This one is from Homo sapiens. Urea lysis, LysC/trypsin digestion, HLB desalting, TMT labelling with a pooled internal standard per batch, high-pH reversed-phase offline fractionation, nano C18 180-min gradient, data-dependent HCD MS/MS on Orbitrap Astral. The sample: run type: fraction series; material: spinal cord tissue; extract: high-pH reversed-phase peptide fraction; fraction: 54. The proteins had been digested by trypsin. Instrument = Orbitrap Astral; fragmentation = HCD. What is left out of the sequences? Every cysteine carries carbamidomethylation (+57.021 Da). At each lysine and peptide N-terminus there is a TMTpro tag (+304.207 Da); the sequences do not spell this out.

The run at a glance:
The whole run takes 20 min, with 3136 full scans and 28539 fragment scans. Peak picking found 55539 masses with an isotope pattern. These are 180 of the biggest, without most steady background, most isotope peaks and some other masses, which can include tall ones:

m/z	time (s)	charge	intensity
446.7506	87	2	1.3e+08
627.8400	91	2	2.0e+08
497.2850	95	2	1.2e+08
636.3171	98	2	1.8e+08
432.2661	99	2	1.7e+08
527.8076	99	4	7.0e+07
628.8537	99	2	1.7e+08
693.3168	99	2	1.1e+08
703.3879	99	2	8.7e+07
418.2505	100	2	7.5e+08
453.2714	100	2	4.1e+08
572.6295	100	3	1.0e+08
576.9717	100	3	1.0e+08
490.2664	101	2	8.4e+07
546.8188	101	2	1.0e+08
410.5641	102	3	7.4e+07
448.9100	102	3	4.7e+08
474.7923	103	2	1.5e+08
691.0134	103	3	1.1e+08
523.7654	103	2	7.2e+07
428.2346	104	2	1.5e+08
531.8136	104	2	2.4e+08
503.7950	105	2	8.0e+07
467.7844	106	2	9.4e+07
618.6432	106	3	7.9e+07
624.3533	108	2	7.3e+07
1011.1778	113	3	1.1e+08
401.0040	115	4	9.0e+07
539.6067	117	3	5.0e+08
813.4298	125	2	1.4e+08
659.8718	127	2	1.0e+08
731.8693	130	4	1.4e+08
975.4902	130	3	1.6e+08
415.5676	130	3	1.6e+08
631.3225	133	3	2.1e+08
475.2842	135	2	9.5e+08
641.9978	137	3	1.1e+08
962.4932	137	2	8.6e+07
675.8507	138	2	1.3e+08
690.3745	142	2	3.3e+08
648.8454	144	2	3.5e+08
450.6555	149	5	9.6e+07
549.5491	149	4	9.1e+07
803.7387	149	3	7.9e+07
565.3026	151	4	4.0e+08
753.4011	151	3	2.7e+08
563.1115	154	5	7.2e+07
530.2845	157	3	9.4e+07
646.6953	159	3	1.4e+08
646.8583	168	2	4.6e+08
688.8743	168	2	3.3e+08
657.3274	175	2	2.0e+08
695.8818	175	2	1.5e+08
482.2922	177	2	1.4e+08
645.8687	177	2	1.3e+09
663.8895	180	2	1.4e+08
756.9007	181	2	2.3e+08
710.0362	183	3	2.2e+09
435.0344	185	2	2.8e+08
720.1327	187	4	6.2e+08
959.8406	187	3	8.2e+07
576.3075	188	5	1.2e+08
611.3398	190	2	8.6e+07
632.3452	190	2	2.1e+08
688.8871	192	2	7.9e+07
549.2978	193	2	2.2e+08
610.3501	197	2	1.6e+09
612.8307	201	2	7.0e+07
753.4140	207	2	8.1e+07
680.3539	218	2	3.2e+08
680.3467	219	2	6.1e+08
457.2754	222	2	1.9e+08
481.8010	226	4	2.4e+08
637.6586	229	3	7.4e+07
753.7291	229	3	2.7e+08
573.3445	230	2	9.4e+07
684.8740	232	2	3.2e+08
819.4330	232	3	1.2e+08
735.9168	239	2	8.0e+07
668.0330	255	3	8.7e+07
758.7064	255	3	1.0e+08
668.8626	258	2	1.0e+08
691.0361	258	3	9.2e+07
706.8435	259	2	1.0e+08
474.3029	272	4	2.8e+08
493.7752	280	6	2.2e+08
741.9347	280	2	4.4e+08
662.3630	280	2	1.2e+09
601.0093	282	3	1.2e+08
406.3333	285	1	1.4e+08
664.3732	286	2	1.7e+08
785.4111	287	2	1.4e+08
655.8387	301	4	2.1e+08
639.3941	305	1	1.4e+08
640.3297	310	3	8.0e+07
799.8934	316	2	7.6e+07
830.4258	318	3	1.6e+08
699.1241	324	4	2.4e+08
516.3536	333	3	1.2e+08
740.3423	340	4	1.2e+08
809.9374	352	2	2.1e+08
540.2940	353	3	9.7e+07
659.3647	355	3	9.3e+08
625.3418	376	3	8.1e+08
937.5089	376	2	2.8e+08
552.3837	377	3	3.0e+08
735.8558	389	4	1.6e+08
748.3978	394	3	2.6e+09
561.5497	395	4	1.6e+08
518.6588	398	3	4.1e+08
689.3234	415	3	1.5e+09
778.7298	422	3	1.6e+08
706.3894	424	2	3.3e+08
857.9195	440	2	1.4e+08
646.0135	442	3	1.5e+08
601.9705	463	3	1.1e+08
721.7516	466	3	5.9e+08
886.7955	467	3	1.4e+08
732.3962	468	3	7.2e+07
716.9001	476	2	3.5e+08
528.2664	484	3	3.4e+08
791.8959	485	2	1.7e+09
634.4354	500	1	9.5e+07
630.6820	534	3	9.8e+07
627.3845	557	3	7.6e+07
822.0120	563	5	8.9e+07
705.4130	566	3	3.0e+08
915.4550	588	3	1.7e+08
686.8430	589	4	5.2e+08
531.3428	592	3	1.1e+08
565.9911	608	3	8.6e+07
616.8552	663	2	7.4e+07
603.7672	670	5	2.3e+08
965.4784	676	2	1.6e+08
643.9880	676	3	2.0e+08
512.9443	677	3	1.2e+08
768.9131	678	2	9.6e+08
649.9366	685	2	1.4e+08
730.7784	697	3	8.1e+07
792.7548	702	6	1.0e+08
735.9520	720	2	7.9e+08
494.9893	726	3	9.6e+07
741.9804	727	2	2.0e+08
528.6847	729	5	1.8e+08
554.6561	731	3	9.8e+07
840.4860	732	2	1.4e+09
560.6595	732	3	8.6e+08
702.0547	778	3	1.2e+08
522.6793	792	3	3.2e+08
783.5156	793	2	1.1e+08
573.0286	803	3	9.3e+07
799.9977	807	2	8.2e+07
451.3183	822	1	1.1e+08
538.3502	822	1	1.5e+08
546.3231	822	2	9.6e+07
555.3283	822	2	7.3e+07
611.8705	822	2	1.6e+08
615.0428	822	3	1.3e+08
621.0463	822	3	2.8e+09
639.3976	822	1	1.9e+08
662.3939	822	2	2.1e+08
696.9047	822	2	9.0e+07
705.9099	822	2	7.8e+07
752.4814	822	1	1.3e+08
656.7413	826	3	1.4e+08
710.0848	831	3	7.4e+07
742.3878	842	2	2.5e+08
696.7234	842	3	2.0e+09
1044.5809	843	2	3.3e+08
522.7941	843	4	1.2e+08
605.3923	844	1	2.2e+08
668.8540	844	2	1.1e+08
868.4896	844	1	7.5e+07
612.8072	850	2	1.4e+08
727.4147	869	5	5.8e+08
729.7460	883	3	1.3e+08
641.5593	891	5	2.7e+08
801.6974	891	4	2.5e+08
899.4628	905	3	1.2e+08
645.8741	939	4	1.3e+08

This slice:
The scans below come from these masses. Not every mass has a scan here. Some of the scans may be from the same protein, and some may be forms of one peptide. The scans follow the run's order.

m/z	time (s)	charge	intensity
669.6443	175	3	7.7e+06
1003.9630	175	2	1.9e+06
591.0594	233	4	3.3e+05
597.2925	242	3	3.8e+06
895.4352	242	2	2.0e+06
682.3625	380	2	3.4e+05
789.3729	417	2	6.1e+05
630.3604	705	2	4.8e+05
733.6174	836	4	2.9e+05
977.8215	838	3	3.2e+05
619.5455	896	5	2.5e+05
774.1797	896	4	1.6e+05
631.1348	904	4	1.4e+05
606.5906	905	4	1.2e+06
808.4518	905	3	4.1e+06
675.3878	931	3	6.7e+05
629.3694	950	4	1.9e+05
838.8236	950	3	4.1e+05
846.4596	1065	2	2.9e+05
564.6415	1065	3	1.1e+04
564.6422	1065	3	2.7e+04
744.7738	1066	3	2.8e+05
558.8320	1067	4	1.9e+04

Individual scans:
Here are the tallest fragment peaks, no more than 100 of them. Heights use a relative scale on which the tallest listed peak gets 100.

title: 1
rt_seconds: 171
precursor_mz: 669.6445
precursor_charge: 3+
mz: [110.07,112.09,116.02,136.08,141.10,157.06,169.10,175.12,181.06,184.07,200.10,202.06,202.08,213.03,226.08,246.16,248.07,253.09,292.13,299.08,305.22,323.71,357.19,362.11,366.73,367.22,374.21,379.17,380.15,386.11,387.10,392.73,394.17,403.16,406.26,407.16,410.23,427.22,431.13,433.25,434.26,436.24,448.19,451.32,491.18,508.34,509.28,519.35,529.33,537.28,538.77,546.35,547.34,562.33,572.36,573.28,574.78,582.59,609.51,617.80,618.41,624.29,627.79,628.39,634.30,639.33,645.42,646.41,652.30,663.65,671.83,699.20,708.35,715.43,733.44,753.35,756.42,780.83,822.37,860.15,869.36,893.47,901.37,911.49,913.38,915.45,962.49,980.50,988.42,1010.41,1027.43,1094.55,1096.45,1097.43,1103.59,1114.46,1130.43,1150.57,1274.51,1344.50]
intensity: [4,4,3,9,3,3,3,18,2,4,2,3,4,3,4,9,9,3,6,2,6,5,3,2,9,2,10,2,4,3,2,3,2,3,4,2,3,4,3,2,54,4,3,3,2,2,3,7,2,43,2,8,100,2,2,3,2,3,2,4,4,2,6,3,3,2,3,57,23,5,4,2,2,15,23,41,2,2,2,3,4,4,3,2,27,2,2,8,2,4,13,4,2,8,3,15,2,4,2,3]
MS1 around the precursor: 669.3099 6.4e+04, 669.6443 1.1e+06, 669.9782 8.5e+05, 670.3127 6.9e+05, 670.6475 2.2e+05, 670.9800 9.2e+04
Interpreted peaks: 112.09 [immonium R-17] | 136.08 [immonium Y] | 175.12 [y1] | 184.07 [internal SN-18] | 200.10 [internal QA] | 202.08 [internal SN] | 246.16 [y2] | 248.07 [internal SC] | 292.13 [internal YQ] | 305.22 [cleaved tag] | 357.19 [y3-17] | 362.11 [internal CSN] | 374.21 [y3] | 380.15 [internal TDY] | 406.26 [a1] | 407.16 [internal DYQ] | 434.26 [b1] | 448.19 [y7-18^2] | 519.35 [a2] | 529.33 [b2-18] | 537.28 [y4] | 547.34 [b2] | 618.41 [a3] | 634.30 [y5-18] | 646.41 [b3] | 652.30 [y5] | 663.65 [p-18^3] | 715.43 [b4-18] | 733.44 [b4] | 753.35 [y6] | 893.47 [b5] | 913.38 [y7] | 962.49 [b6-18] | 980.50 [b6] | 1027.43 [y8] | 1094.55 [b7] | 1096.45 [y9-18] | 1097.43 [y9-17] | 1114.46 [y9] | 1344.50 [y11-17]
Proposed sequence: ELVSCSNCTDYQAR
Reliability: 0.99

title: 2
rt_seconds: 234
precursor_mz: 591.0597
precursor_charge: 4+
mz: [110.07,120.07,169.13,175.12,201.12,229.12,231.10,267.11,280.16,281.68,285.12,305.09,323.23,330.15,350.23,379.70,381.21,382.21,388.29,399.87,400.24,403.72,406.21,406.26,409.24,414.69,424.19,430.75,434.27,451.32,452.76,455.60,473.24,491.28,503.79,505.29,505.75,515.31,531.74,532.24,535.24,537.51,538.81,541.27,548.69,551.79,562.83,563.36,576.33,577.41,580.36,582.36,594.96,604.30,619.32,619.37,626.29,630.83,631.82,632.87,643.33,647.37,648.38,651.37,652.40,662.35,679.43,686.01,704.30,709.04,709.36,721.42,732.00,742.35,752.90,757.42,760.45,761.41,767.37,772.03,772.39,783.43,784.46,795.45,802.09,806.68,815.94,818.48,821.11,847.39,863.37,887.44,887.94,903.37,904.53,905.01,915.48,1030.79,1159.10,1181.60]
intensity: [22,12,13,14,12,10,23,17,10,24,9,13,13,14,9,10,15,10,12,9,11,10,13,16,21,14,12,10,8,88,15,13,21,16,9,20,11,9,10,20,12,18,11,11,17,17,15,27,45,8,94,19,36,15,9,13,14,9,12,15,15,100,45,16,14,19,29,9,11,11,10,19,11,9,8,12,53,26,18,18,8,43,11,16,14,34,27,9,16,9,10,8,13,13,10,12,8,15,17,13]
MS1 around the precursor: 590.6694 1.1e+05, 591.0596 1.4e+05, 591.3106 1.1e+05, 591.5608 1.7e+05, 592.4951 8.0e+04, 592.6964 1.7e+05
Interpreted peaks: 281.68 [y2-18^2] | 305.09 [internal GSC] | 406.26 [a1] | 451.32 [y1] | 505.29 [b2] | 576.33 [b3] | 580.36 [y2] | 619.32 [y15^3] | 619.37 [a4] | 647.37 [b4] | 679.43 [y3] | 760.45 [b5] | 772.39 [y11^2]
Proposed sequence: EAAALGSRGSCSTEVEK with an M+1 precursor
Reliability: 0.90

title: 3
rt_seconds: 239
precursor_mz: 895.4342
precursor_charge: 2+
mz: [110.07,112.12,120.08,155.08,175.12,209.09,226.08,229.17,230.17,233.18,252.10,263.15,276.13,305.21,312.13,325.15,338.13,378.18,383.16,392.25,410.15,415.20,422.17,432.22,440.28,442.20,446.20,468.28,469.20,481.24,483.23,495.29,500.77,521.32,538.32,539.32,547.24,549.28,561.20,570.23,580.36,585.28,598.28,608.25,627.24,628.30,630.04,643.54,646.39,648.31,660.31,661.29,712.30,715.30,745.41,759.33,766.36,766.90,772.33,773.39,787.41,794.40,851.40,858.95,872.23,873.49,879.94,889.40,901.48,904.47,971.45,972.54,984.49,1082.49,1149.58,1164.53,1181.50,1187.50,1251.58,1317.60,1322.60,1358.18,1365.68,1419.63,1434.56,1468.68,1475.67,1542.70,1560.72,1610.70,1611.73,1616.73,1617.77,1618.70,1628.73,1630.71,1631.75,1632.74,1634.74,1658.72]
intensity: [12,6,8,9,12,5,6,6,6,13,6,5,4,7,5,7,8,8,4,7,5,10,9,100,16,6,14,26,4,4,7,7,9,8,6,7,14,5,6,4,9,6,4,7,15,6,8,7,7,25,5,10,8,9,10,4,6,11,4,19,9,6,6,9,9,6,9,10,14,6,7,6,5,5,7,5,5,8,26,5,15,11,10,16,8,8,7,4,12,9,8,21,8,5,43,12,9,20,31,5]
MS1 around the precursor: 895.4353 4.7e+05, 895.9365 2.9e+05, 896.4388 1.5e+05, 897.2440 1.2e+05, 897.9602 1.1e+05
Interpreted peaks: 120.08 [immonium F] | 175.12 [y1] | 415.20 [y3-17] | 432.22 [y3] | 440.28 [a1] | 468.28 [b1] | 539.32 [b2] | 547.24 [y4] | 661.29 [y5] | 772.33 [y6-18] | 873.49 [a5] | 889.40 [y7] | 901.48 [b5] | 1164.53 [y9] | 1322.60 [y11]
Proposed sequence: YASFQVENDQER
Reliability: 0.99

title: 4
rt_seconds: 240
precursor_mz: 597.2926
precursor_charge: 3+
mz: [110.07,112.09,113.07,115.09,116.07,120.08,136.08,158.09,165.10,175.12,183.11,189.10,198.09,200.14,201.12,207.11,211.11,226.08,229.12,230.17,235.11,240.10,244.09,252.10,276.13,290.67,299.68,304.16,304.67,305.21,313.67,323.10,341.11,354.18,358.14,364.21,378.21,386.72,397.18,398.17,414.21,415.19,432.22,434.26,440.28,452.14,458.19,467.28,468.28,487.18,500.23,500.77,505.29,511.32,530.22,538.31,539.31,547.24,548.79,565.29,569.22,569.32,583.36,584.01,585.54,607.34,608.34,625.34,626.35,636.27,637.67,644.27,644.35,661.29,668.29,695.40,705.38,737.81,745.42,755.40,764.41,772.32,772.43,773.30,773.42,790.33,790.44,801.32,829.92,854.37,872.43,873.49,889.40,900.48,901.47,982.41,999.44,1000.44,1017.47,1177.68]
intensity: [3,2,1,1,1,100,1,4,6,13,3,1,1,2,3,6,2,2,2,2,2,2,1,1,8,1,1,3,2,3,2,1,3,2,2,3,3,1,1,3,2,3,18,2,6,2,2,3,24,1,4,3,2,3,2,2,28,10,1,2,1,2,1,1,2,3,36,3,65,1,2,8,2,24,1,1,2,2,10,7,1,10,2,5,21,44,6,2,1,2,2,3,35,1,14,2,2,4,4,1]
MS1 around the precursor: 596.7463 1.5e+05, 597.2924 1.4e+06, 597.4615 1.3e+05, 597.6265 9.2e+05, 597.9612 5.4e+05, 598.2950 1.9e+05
The same neutral mass as scan 3, at another charge and at about the same time. Recurring here: scan 3's b1, b2, b5, y1, y3, y4, y5 and y7.
Interpreted peaks: 112.09 [immonium R-17] | 120.08 [immonium F] | 136.08 [immonium Y] | 158.09 [y1-17] | 175.12 [y1] | 201.12 [internal VE-28] | 207.11 [internal SF-28] | 211.11 [internal VE-18] | 226.08 [internal EN-18] | 229.12 [internal VE] | 235.11 [internal SF] | 244.09 [internal EN] | 276.13 [internal FQ] | 304.16 [y2] | 305.21 [cleaved tag] | 358.14 [internal NDQ] | 414.21 [y3-18] | 415.19 [y3-17] | 432.22 [y3] | 440.28 [a1] | 458.19 [internal VEND] | 468.28 [b1] | 487.18 [internal ENDQ] | 500.23 [y8-18^2] | 511.32 [a2] | 530.22 [y4-17] | 539.31 [b2] | 547.24 [y4] | 608.34 [b3-18] | 626.35 [b3] | 644.27 [y5-17] | 661.29 [y5] | 745.42 [a4] | 755.40 [b4-18] | 772.32 [y6-18] | 773.30 [y6-17] | 773.42 [b4] | 790.33 [y6] | 889.40 [y7] | 901.47 [b5] | 999.44 [y8-18] | 1000.44 [y8-17] | 1017.47 [y8]
Proposed sequence: YASFQVENDQER
Reliability: 0.99

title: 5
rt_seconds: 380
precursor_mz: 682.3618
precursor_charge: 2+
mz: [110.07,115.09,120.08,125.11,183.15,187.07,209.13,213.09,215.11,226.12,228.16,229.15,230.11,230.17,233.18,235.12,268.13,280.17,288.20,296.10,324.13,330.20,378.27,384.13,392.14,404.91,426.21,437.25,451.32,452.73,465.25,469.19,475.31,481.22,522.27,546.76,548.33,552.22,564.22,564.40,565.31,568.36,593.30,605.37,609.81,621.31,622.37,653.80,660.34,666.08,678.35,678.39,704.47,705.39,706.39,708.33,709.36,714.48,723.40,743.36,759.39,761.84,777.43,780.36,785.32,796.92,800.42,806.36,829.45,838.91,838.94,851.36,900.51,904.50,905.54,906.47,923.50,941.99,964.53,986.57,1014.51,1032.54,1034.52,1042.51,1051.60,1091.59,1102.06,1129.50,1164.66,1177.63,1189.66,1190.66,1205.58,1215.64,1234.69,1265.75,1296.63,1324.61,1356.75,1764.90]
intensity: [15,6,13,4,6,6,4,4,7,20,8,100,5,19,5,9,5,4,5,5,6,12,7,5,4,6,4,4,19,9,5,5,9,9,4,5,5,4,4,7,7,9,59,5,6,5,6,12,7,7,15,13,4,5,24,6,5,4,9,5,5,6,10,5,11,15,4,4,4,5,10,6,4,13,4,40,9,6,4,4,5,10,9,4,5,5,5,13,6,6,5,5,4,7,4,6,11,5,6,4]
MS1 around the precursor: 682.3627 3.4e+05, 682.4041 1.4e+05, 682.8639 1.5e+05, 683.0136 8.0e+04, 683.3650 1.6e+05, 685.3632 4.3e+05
Interpreted peaks: 229.15 [y2] | 330.20 [y3] | 437.25 [a1] | 465.25 [b1] | 522.27 [b2] | 565.31 [a3] | 593.30 [b3] | 706.39 [b4] | 777.43 [b5] | 906.47 [b6] | 1034.52 [b7]
Proposed sequence: CGAIAEQTPI
Reliability: 0.99

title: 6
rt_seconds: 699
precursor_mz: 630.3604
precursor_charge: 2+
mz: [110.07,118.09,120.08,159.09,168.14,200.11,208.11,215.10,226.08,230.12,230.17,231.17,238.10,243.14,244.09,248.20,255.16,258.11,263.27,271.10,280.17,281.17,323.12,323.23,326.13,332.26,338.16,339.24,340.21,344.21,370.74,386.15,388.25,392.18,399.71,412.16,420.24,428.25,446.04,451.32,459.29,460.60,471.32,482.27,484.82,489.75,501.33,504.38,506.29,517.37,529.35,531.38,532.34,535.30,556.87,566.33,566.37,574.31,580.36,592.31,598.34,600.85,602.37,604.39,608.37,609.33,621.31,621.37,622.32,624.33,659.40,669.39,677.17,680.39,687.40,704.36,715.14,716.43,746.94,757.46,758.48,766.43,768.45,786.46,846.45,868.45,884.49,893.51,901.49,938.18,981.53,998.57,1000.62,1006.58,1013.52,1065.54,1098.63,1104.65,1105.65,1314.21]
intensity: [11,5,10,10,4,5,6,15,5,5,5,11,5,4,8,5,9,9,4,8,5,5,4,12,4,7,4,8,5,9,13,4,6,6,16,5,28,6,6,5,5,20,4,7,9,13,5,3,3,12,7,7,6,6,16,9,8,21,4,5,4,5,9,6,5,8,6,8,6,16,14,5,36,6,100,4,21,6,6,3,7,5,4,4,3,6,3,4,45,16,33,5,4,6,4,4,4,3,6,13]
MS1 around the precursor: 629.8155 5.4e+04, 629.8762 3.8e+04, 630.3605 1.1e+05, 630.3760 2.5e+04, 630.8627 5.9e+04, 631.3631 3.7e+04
Interpreted peaks: 118.09 [y1] | 231.17 [y2] | 420.24 [b1] | 574.31 [b3] | 659.40 [a4] | 669.39 [b4-18] | 687.40 [b4] | 768.45 [b5-18] | 786.46 [b5] | 901.49 [b6]
Proposed sequence: DPGLVDQLV
Reliability: 0.99

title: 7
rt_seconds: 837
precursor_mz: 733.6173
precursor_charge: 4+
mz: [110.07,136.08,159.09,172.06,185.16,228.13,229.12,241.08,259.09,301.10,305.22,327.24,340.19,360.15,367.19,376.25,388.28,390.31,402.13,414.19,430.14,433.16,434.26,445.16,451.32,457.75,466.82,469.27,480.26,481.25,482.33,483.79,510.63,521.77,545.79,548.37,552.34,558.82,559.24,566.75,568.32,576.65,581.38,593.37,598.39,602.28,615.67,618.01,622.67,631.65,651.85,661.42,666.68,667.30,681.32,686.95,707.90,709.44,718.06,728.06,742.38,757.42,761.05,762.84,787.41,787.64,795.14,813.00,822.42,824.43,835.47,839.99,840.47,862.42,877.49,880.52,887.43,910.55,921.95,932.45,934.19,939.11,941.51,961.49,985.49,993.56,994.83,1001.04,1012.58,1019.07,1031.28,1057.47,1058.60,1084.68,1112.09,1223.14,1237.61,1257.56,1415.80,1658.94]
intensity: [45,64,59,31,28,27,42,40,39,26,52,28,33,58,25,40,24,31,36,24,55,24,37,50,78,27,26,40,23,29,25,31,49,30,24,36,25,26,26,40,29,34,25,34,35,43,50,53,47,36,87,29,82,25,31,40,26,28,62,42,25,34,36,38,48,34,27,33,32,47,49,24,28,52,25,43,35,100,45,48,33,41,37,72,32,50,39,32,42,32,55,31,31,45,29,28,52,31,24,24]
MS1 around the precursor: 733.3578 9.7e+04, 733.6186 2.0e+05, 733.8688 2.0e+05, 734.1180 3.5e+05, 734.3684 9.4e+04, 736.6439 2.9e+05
Interpreted peaks: 136.08 [immonium Y] | 159.09 [immonium W] | 434.26 [b1] | 451.32 [y1] | 824.43 [y4] | 862.42 [b5] | 961.49 [b6]
Proposed sequence: EGNQEVPFDVPELWYEDEK
Reliability: 0.90

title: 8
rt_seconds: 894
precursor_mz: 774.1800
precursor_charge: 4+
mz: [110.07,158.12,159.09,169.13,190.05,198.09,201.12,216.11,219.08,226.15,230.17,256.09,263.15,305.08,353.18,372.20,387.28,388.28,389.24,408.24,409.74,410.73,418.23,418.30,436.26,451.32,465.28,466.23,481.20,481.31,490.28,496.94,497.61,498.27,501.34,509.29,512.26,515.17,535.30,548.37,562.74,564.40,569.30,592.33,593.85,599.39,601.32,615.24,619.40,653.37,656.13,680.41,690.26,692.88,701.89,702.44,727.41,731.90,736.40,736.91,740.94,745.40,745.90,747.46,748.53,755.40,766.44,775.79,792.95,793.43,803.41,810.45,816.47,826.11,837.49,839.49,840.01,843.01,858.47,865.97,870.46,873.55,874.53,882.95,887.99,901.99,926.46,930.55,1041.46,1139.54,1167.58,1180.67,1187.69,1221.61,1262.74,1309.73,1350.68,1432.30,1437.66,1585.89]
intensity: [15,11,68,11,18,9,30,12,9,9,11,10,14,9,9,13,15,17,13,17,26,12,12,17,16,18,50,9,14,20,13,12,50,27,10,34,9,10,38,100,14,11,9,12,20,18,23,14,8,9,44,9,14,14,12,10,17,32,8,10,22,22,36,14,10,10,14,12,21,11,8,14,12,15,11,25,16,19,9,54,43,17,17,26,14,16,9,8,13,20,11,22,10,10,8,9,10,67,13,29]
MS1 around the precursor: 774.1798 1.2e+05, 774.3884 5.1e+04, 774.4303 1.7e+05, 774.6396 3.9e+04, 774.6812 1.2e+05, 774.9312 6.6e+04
Interpreted peaks: 110.07 [immonium H] | 159.09 [immonium W] | 410.73 [y5-17^2] | 418.30 [b1] | 451.32 [y1] | 465.28 [b5^2] | 512.26 [internal FNHL] | 535.30 [b7-18^2] | 548.37 [y2] | 593.85 [b8^2] | 619.40 [y3] | 692.88 [b10-18^2] | 701.89 [b10^2] | 736.40 [b11-18^2] | 745.40 [b11^2] | 745.90 [b11^2 isotope] | 766.44 [y4] | 792.95 [b12-18^2] | 793.43 [b12-17^2] | 816.47 [b4] | 837.49 [y5] | 865.97 [b13^2] | 901.99 [y14-18^2]
Proposed sequence: LFNHLSAVSESIQALGWVAM[Oxidation]APK
Reliability: 0.99

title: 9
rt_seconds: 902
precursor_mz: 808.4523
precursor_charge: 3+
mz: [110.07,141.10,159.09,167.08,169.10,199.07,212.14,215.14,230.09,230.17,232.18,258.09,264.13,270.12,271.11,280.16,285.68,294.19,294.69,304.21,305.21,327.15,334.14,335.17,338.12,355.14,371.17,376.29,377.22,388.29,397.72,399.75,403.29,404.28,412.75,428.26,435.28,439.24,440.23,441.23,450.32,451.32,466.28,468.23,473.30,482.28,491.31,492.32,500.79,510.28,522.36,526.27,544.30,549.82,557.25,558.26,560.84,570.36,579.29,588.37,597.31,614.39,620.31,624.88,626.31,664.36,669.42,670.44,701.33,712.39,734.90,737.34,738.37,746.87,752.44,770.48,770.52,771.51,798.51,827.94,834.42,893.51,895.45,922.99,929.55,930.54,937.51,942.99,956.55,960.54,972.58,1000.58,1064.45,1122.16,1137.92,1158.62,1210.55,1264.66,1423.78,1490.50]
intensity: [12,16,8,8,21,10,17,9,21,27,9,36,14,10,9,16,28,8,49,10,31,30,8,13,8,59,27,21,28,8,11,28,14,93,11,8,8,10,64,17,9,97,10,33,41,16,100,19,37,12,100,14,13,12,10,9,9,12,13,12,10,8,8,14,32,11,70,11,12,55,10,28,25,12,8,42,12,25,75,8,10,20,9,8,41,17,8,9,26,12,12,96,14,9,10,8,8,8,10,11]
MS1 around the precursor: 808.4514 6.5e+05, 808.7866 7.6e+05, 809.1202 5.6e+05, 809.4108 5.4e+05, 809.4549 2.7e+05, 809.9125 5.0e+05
Interpreted peaks: 141.10 [internal AP-28] | 159.09 [immonium W] | 169.10 [internal AP] | 230.09 [internal PC-28] | 258.09 [internal PC] | 305.21 [cleaved tag] | 355.14 [internal PPC] | 371.17 [internal PCI] | 376.29 [a1] | 404.28 [b1] | 439.24 [internal PPLM] | 451.32 [y1] | 468.23 [internal PPCI] | 473.30 [b2-18] | 491.31 [b2] | 510.28 [internal PPLMA] | 522.36 [y2] | 570.36 [b3-18] | 588.37 [b3] | 669.42 [y3] | 712.39 [y9^2] | 770.48 [y4] | 770.52 [a5] | 798.51 [b5] | 929.55 [b6] | 956.55 [y5] | 1000.58 [b7] | 1423.78 [y9]
Proposed sequence: VSPPLMAPPCIWTFAK
Reliability: 0.99

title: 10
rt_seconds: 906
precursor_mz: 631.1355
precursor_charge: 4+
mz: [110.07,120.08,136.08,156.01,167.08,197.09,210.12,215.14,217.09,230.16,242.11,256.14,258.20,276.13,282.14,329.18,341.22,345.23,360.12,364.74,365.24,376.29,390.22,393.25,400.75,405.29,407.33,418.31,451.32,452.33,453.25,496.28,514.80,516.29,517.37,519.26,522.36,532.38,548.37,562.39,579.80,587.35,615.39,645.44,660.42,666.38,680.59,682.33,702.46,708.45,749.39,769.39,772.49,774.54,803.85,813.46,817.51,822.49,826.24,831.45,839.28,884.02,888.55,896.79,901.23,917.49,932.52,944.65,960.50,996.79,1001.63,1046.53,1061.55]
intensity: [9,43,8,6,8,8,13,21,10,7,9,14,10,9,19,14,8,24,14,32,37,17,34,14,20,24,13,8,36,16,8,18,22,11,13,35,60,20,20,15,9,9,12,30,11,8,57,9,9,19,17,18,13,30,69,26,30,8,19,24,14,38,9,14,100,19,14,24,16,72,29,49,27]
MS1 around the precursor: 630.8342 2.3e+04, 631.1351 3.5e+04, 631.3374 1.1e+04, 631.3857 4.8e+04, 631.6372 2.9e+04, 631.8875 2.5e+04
Interpreted peaks: 120.08 [immonium F] | 376.29 [a1] | 451.32 [y1] | 517.37 [b2] | 522.36 [y2] | 645.44 [b3] | 708.45 [y4] | 817.51 [b5] | 888.55 [b6] | 1001.63 [b7]
Proposed sequence: VLQTAAIPSLPTGLFVSAK
Reliability: 0.90

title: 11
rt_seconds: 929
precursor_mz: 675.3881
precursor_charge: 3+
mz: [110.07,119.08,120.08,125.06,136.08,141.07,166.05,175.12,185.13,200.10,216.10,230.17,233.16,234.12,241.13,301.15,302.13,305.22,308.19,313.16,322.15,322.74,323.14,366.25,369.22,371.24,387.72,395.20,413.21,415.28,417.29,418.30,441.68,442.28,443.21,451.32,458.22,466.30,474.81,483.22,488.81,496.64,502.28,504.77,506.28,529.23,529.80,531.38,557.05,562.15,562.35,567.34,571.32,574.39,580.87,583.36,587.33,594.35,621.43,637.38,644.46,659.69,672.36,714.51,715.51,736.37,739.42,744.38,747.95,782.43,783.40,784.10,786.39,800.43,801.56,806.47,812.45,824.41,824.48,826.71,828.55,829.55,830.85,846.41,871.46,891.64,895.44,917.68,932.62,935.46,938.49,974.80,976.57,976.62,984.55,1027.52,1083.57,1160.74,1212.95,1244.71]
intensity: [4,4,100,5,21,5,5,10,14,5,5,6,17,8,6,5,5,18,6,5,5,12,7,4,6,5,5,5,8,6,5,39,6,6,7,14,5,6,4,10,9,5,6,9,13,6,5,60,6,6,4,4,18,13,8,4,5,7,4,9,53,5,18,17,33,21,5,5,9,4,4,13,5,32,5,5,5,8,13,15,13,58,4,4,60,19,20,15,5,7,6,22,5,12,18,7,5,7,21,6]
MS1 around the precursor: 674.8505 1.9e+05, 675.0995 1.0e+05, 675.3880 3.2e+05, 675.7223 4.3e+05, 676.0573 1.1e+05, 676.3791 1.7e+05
Interpreted peaks: 120.08 [immonium F] | 175.12 [y1] | 301.15 [internal AQT] | 302.13 [internal TEA] | 305.22 [cleaved tag] | 322.15 [y2] | 371.24 [y3-64] | 418.30 [b1] | 442.28 [y4-64] | 506.28 [y4] | 531.38 [b2] | 571.32 [y5-64] | 644.46 [b3] | 715.51 [b4] | 736.37 [y6] | 800.43 [y7-64] | 801.56 [a5] | 829.55 [b5] | 846.41 [y7-18] | 871.46 [y8-64] | 935.46 [y8] | 976.62 [b6] | 984.55 [y9-64] | 1160.74 [b8]
Proposed sequence: ILLANFLAQTEALM[Oxidation]R
Reliability: 0.99

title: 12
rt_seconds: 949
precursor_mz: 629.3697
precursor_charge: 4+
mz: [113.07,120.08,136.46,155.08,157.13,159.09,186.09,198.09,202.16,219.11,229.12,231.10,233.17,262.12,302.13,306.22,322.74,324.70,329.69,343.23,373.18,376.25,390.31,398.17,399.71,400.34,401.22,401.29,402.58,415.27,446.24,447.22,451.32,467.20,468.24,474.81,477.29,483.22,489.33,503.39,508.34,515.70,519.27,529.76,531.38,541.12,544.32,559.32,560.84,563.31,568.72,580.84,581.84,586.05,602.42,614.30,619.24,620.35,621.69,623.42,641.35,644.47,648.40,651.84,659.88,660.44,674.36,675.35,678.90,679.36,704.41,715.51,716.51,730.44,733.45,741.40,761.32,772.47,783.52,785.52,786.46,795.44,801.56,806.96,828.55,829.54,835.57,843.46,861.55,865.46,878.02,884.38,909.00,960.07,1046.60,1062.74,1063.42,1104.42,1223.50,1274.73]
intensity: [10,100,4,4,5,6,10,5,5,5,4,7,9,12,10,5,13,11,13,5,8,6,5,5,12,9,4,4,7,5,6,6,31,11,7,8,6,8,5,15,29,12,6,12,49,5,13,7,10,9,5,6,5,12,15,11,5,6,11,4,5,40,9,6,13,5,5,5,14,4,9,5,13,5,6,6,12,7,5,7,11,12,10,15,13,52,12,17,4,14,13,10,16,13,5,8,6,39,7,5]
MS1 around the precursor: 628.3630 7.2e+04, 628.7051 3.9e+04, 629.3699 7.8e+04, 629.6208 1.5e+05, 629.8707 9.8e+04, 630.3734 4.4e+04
Interpreted peaks: 120.08 [immonium F] | 302.13 [internal AQ[Deamidated]T] | 390.31 [a1] | 446.24 [internal LANF] | 451.32 [y1] | 503.39 [a2] | 508.34 [y2] | 531.38 [b2] | 644.47 [b3] | 715.51 [b4] | 829.54 [b5] | 843.46 [y12^2]
Proposed sequence: ILLANFLAQ[Deamidated]TEALM[Oxidation]RGK
Reliability: 0.45

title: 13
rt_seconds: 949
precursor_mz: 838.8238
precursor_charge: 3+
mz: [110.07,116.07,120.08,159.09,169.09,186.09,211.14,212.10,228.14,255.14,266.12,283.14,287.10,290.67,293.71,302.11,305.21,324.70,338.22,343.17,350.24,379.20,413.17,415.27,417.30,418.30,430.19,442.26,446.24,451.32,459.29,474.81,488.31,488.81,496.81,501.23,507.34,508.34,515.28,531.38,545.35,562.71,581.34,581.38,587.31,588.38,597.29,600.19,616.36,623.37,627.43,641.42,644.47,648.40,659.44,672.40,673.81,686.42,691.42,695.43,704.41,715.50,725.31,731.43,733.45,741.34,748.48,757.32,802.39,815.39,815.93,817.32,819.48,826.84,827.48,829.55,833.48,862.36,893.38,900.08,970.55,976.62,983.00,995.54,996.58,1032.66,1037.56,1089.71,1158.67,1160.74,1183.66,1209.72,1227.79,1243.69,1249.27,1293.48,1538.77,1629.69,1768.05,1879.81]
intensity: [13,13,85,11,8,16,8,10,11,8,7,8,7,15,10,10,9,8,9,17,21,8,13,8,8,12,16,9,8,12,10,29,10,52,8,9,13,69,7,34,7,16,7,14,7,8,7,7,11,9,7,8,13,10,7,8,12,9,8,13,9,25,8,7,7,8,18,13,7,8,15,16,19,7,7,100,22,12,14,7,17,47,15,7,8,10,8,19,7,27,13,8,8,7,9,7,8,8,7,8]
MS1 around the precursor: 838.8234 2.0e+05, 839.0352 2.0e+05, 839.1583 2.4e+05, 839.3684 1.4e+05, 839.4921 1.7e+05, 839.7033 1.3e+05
Relative to scan 11, the neutral mass is about 490.31 Da heavier. The peaks in common include that scan's b1, b2, b3, b4, b5, b6 and b8.
Interpreted peaks: 120.08 [immonium F] | 305.21 [cleaved tag] | 418.30 [b1] | 451.32 [y1] | 508.34 [y2] | 531.38 [b2] | 644.47 [b3] | 715.50 [b4] | 829.55 [b5] | 976.62 [b6] | 995.54 [b15-17^2] | 1089.71 [b7] | 1160.74 [b8]
Proposed sequence: ILLANFLAQ[Deamidated]TEALM[Oxidation]RGK
Reliability: 0.60
Also possible: ILLANFLAQTEALM[Oxidation]RGK with an M+1 precursor [0.30]
A deamidated peptide is hard to tell from a heavier isotope of the unmodified one.

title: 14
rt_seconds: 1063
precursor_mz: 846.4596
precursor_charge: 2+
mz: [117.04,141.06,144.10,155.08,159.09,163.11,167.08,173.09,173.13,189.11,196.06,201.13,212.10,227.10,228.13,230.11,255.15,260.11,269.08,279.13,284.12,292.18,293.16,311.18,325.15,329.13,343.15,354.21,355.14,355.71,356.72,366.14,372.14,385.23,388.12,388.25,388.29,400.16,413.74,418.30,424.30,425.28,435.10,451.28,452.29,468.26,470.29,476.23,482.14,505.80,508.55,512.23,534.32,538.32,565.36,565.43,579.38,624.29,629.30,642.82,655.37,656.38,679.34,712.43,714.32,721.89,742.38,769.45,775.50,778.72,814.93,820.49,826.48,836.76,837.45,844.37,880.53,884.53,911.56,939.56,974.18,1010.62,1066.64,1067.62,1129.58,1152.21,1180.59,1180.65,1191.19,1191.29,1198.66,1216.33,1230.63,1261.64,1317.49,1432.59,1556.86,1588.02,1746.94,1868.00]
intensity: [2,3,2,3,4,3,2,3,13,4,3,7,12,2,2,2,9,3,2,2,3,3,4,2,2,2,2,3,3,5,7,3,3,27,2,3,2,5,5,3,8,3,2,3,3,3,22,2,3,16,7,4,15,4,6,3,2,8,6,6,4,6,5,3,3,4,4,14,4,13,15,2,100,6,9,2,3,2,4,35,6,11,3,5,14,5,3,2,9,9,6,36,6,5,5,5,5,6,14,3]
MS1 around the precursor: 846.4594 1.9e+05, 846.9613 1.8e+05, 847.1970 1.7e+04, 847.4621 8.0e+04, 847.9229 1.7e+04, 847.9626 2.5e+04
Interpreted peaks: 212.10 [internal GAT-18] | 228.13 [internal GGL] | 230.11 [internal GAT] | 452.29 [b1] | 565.36 [b2] | 712.43 [b3] | 769.45 [b4] | 826.48 [b5] | 837.45 [p-18^2] | 911.56 [a6] | 939.56 [b6] | 1010.62 [b7] | 1067.62 [b8] | 1180.65 [b9-18] | 1198.66 [b9]
Proposed sequence: FLFGGLAGMGATVF
Reliability: 0.99

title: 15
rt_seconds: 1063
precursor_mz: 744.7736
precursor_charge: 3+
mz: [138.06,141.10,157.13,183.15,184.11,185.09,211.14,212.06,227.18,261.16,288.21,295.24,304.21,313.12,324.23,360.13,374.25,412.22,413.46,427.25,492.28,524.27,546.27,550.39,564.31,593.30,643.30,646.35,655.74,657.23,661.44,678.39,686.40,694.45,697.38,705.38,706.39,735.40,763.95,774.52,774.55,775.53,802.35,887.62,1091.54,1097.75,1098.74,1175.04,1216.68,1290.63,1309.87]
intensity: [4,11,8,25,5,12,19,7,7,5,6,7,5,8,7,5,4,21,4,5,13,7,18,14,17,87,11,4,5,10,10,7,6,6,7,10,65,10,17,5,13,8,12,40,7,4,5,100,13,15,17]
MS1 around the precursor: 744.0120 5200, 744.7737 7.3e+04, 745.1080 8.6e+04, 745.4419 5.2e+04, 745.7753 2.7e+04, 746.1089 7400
Relative to scan 5, this peptide measures about 868.59 Da heavier. Shared peaks include that scan's b3 and b4. Shifted by that mass: that scan's y2 to 1097.75 (y9 here).
Interpreted peaks: 288.21 [y2] | 593.30 [b3] | 661.44 [y5] | 678.39 [a4] | 706.39 [b4] | 763.95 [y13^2] | 774.52 [y6] | 887.62 [y7] | 1097.75 [y9] | 1098.74 [y9 isotope]
Proposed sequence: CGAIAEQTPILLLFLLR
Reliability: 0.90

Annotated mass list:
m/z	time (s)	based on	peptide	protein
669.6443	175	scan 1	ELVSCSNCTDYQAR	SARS1
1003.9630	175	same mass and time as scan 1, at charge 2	ELVSCSNCTDYQAR	SARS1
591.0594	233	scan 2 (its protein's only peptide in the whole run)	EAAALGSRGSCSTEVEK with an M+1 precursor	ATP6V1G1 (rests on one peptide)
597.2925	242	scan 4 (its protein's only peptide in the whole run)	YASFQVENDQER	SEC24C (rests on one peptide)
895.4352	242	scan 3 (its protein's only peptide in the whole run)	YASFQVENDQER	SEC24C (rests on one peptide)
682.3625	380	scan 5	CGAIAEQTPI	LRPPRC
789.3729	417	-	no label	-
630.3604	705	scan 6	DPGLVDQLV	SARS1
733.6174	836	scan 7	EGNQEVPFDVPELWYEDEK	LRPPRC
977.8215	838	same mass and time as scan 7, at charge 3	EGNQEVPFDVPELWYEDEK	LRPPRC
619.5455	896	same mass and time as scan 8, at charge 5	LFNHLSAVSESIQALGWVAM[Oxidation]APK	CAP1
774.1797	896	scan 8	LFNHLSAVSESIQALGWVAM[Oxidation]APK	CAP1
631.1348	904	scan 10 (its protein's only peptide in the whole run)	VLQTAAIPSLPTGLFVSAK	CPAMD8 (rests on one peptide)
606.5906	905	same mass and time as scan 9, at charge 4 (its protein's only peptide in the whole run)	VSPPLMAPPCIWTFAK	TMED8 (rests on one peptide)
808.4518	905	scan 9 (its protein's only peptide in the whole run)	VSPPLMAPPCIWTFAK	TMED8 (rests on one peptide)
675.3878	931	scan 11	ILLANFLAQTEALM[Oxidation]R	GPI
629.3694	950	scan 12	ILLANFLAQ[Deamidated]TEALM[Oxidation]RGK (only a guess)	GPI, if the peptide is right
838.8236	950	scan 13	ILLANFLAQ[Deamidated]TEALM[Oxidation]RGK (uncertain)	GPI
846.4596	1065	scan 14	FLFGGLAGMGATVF	SLC25A11
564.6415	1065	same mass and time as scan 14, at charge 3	FLFGGLAGMGATVF	SLC25A11
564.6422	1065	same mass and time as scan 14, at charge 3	FLFGGLAGMGATVF	SLC25A11
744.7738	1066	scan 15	CGAIAEQTPILLLFLLR	LRPPRC
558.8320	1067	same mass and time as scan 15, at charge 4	CGAIAEQTPILLLFLLR	LRPPRC

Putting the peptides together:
- Scans 1 and 6: 2 peptides of Serine--tRNA ligase, cytoplasmic (SARS1, P49591). These scans cover residues 29-37 and 391-404 of its 514 residues.
- Scans 5, 7 and 15: 3 peptides of Leucine-rich PPR motif-containing protein, mitochondrial (LRPPRC, P42704). These scans cover residues 1002-1020 and 1277-1293 of its 1394 residues.
- Scans 11 and 13: 2 peptides of Glucose-6-phosphate isomerase (GPI, P06744). These scans cover residues 424-440 of its 558 residues. Scan 12 may belong here too.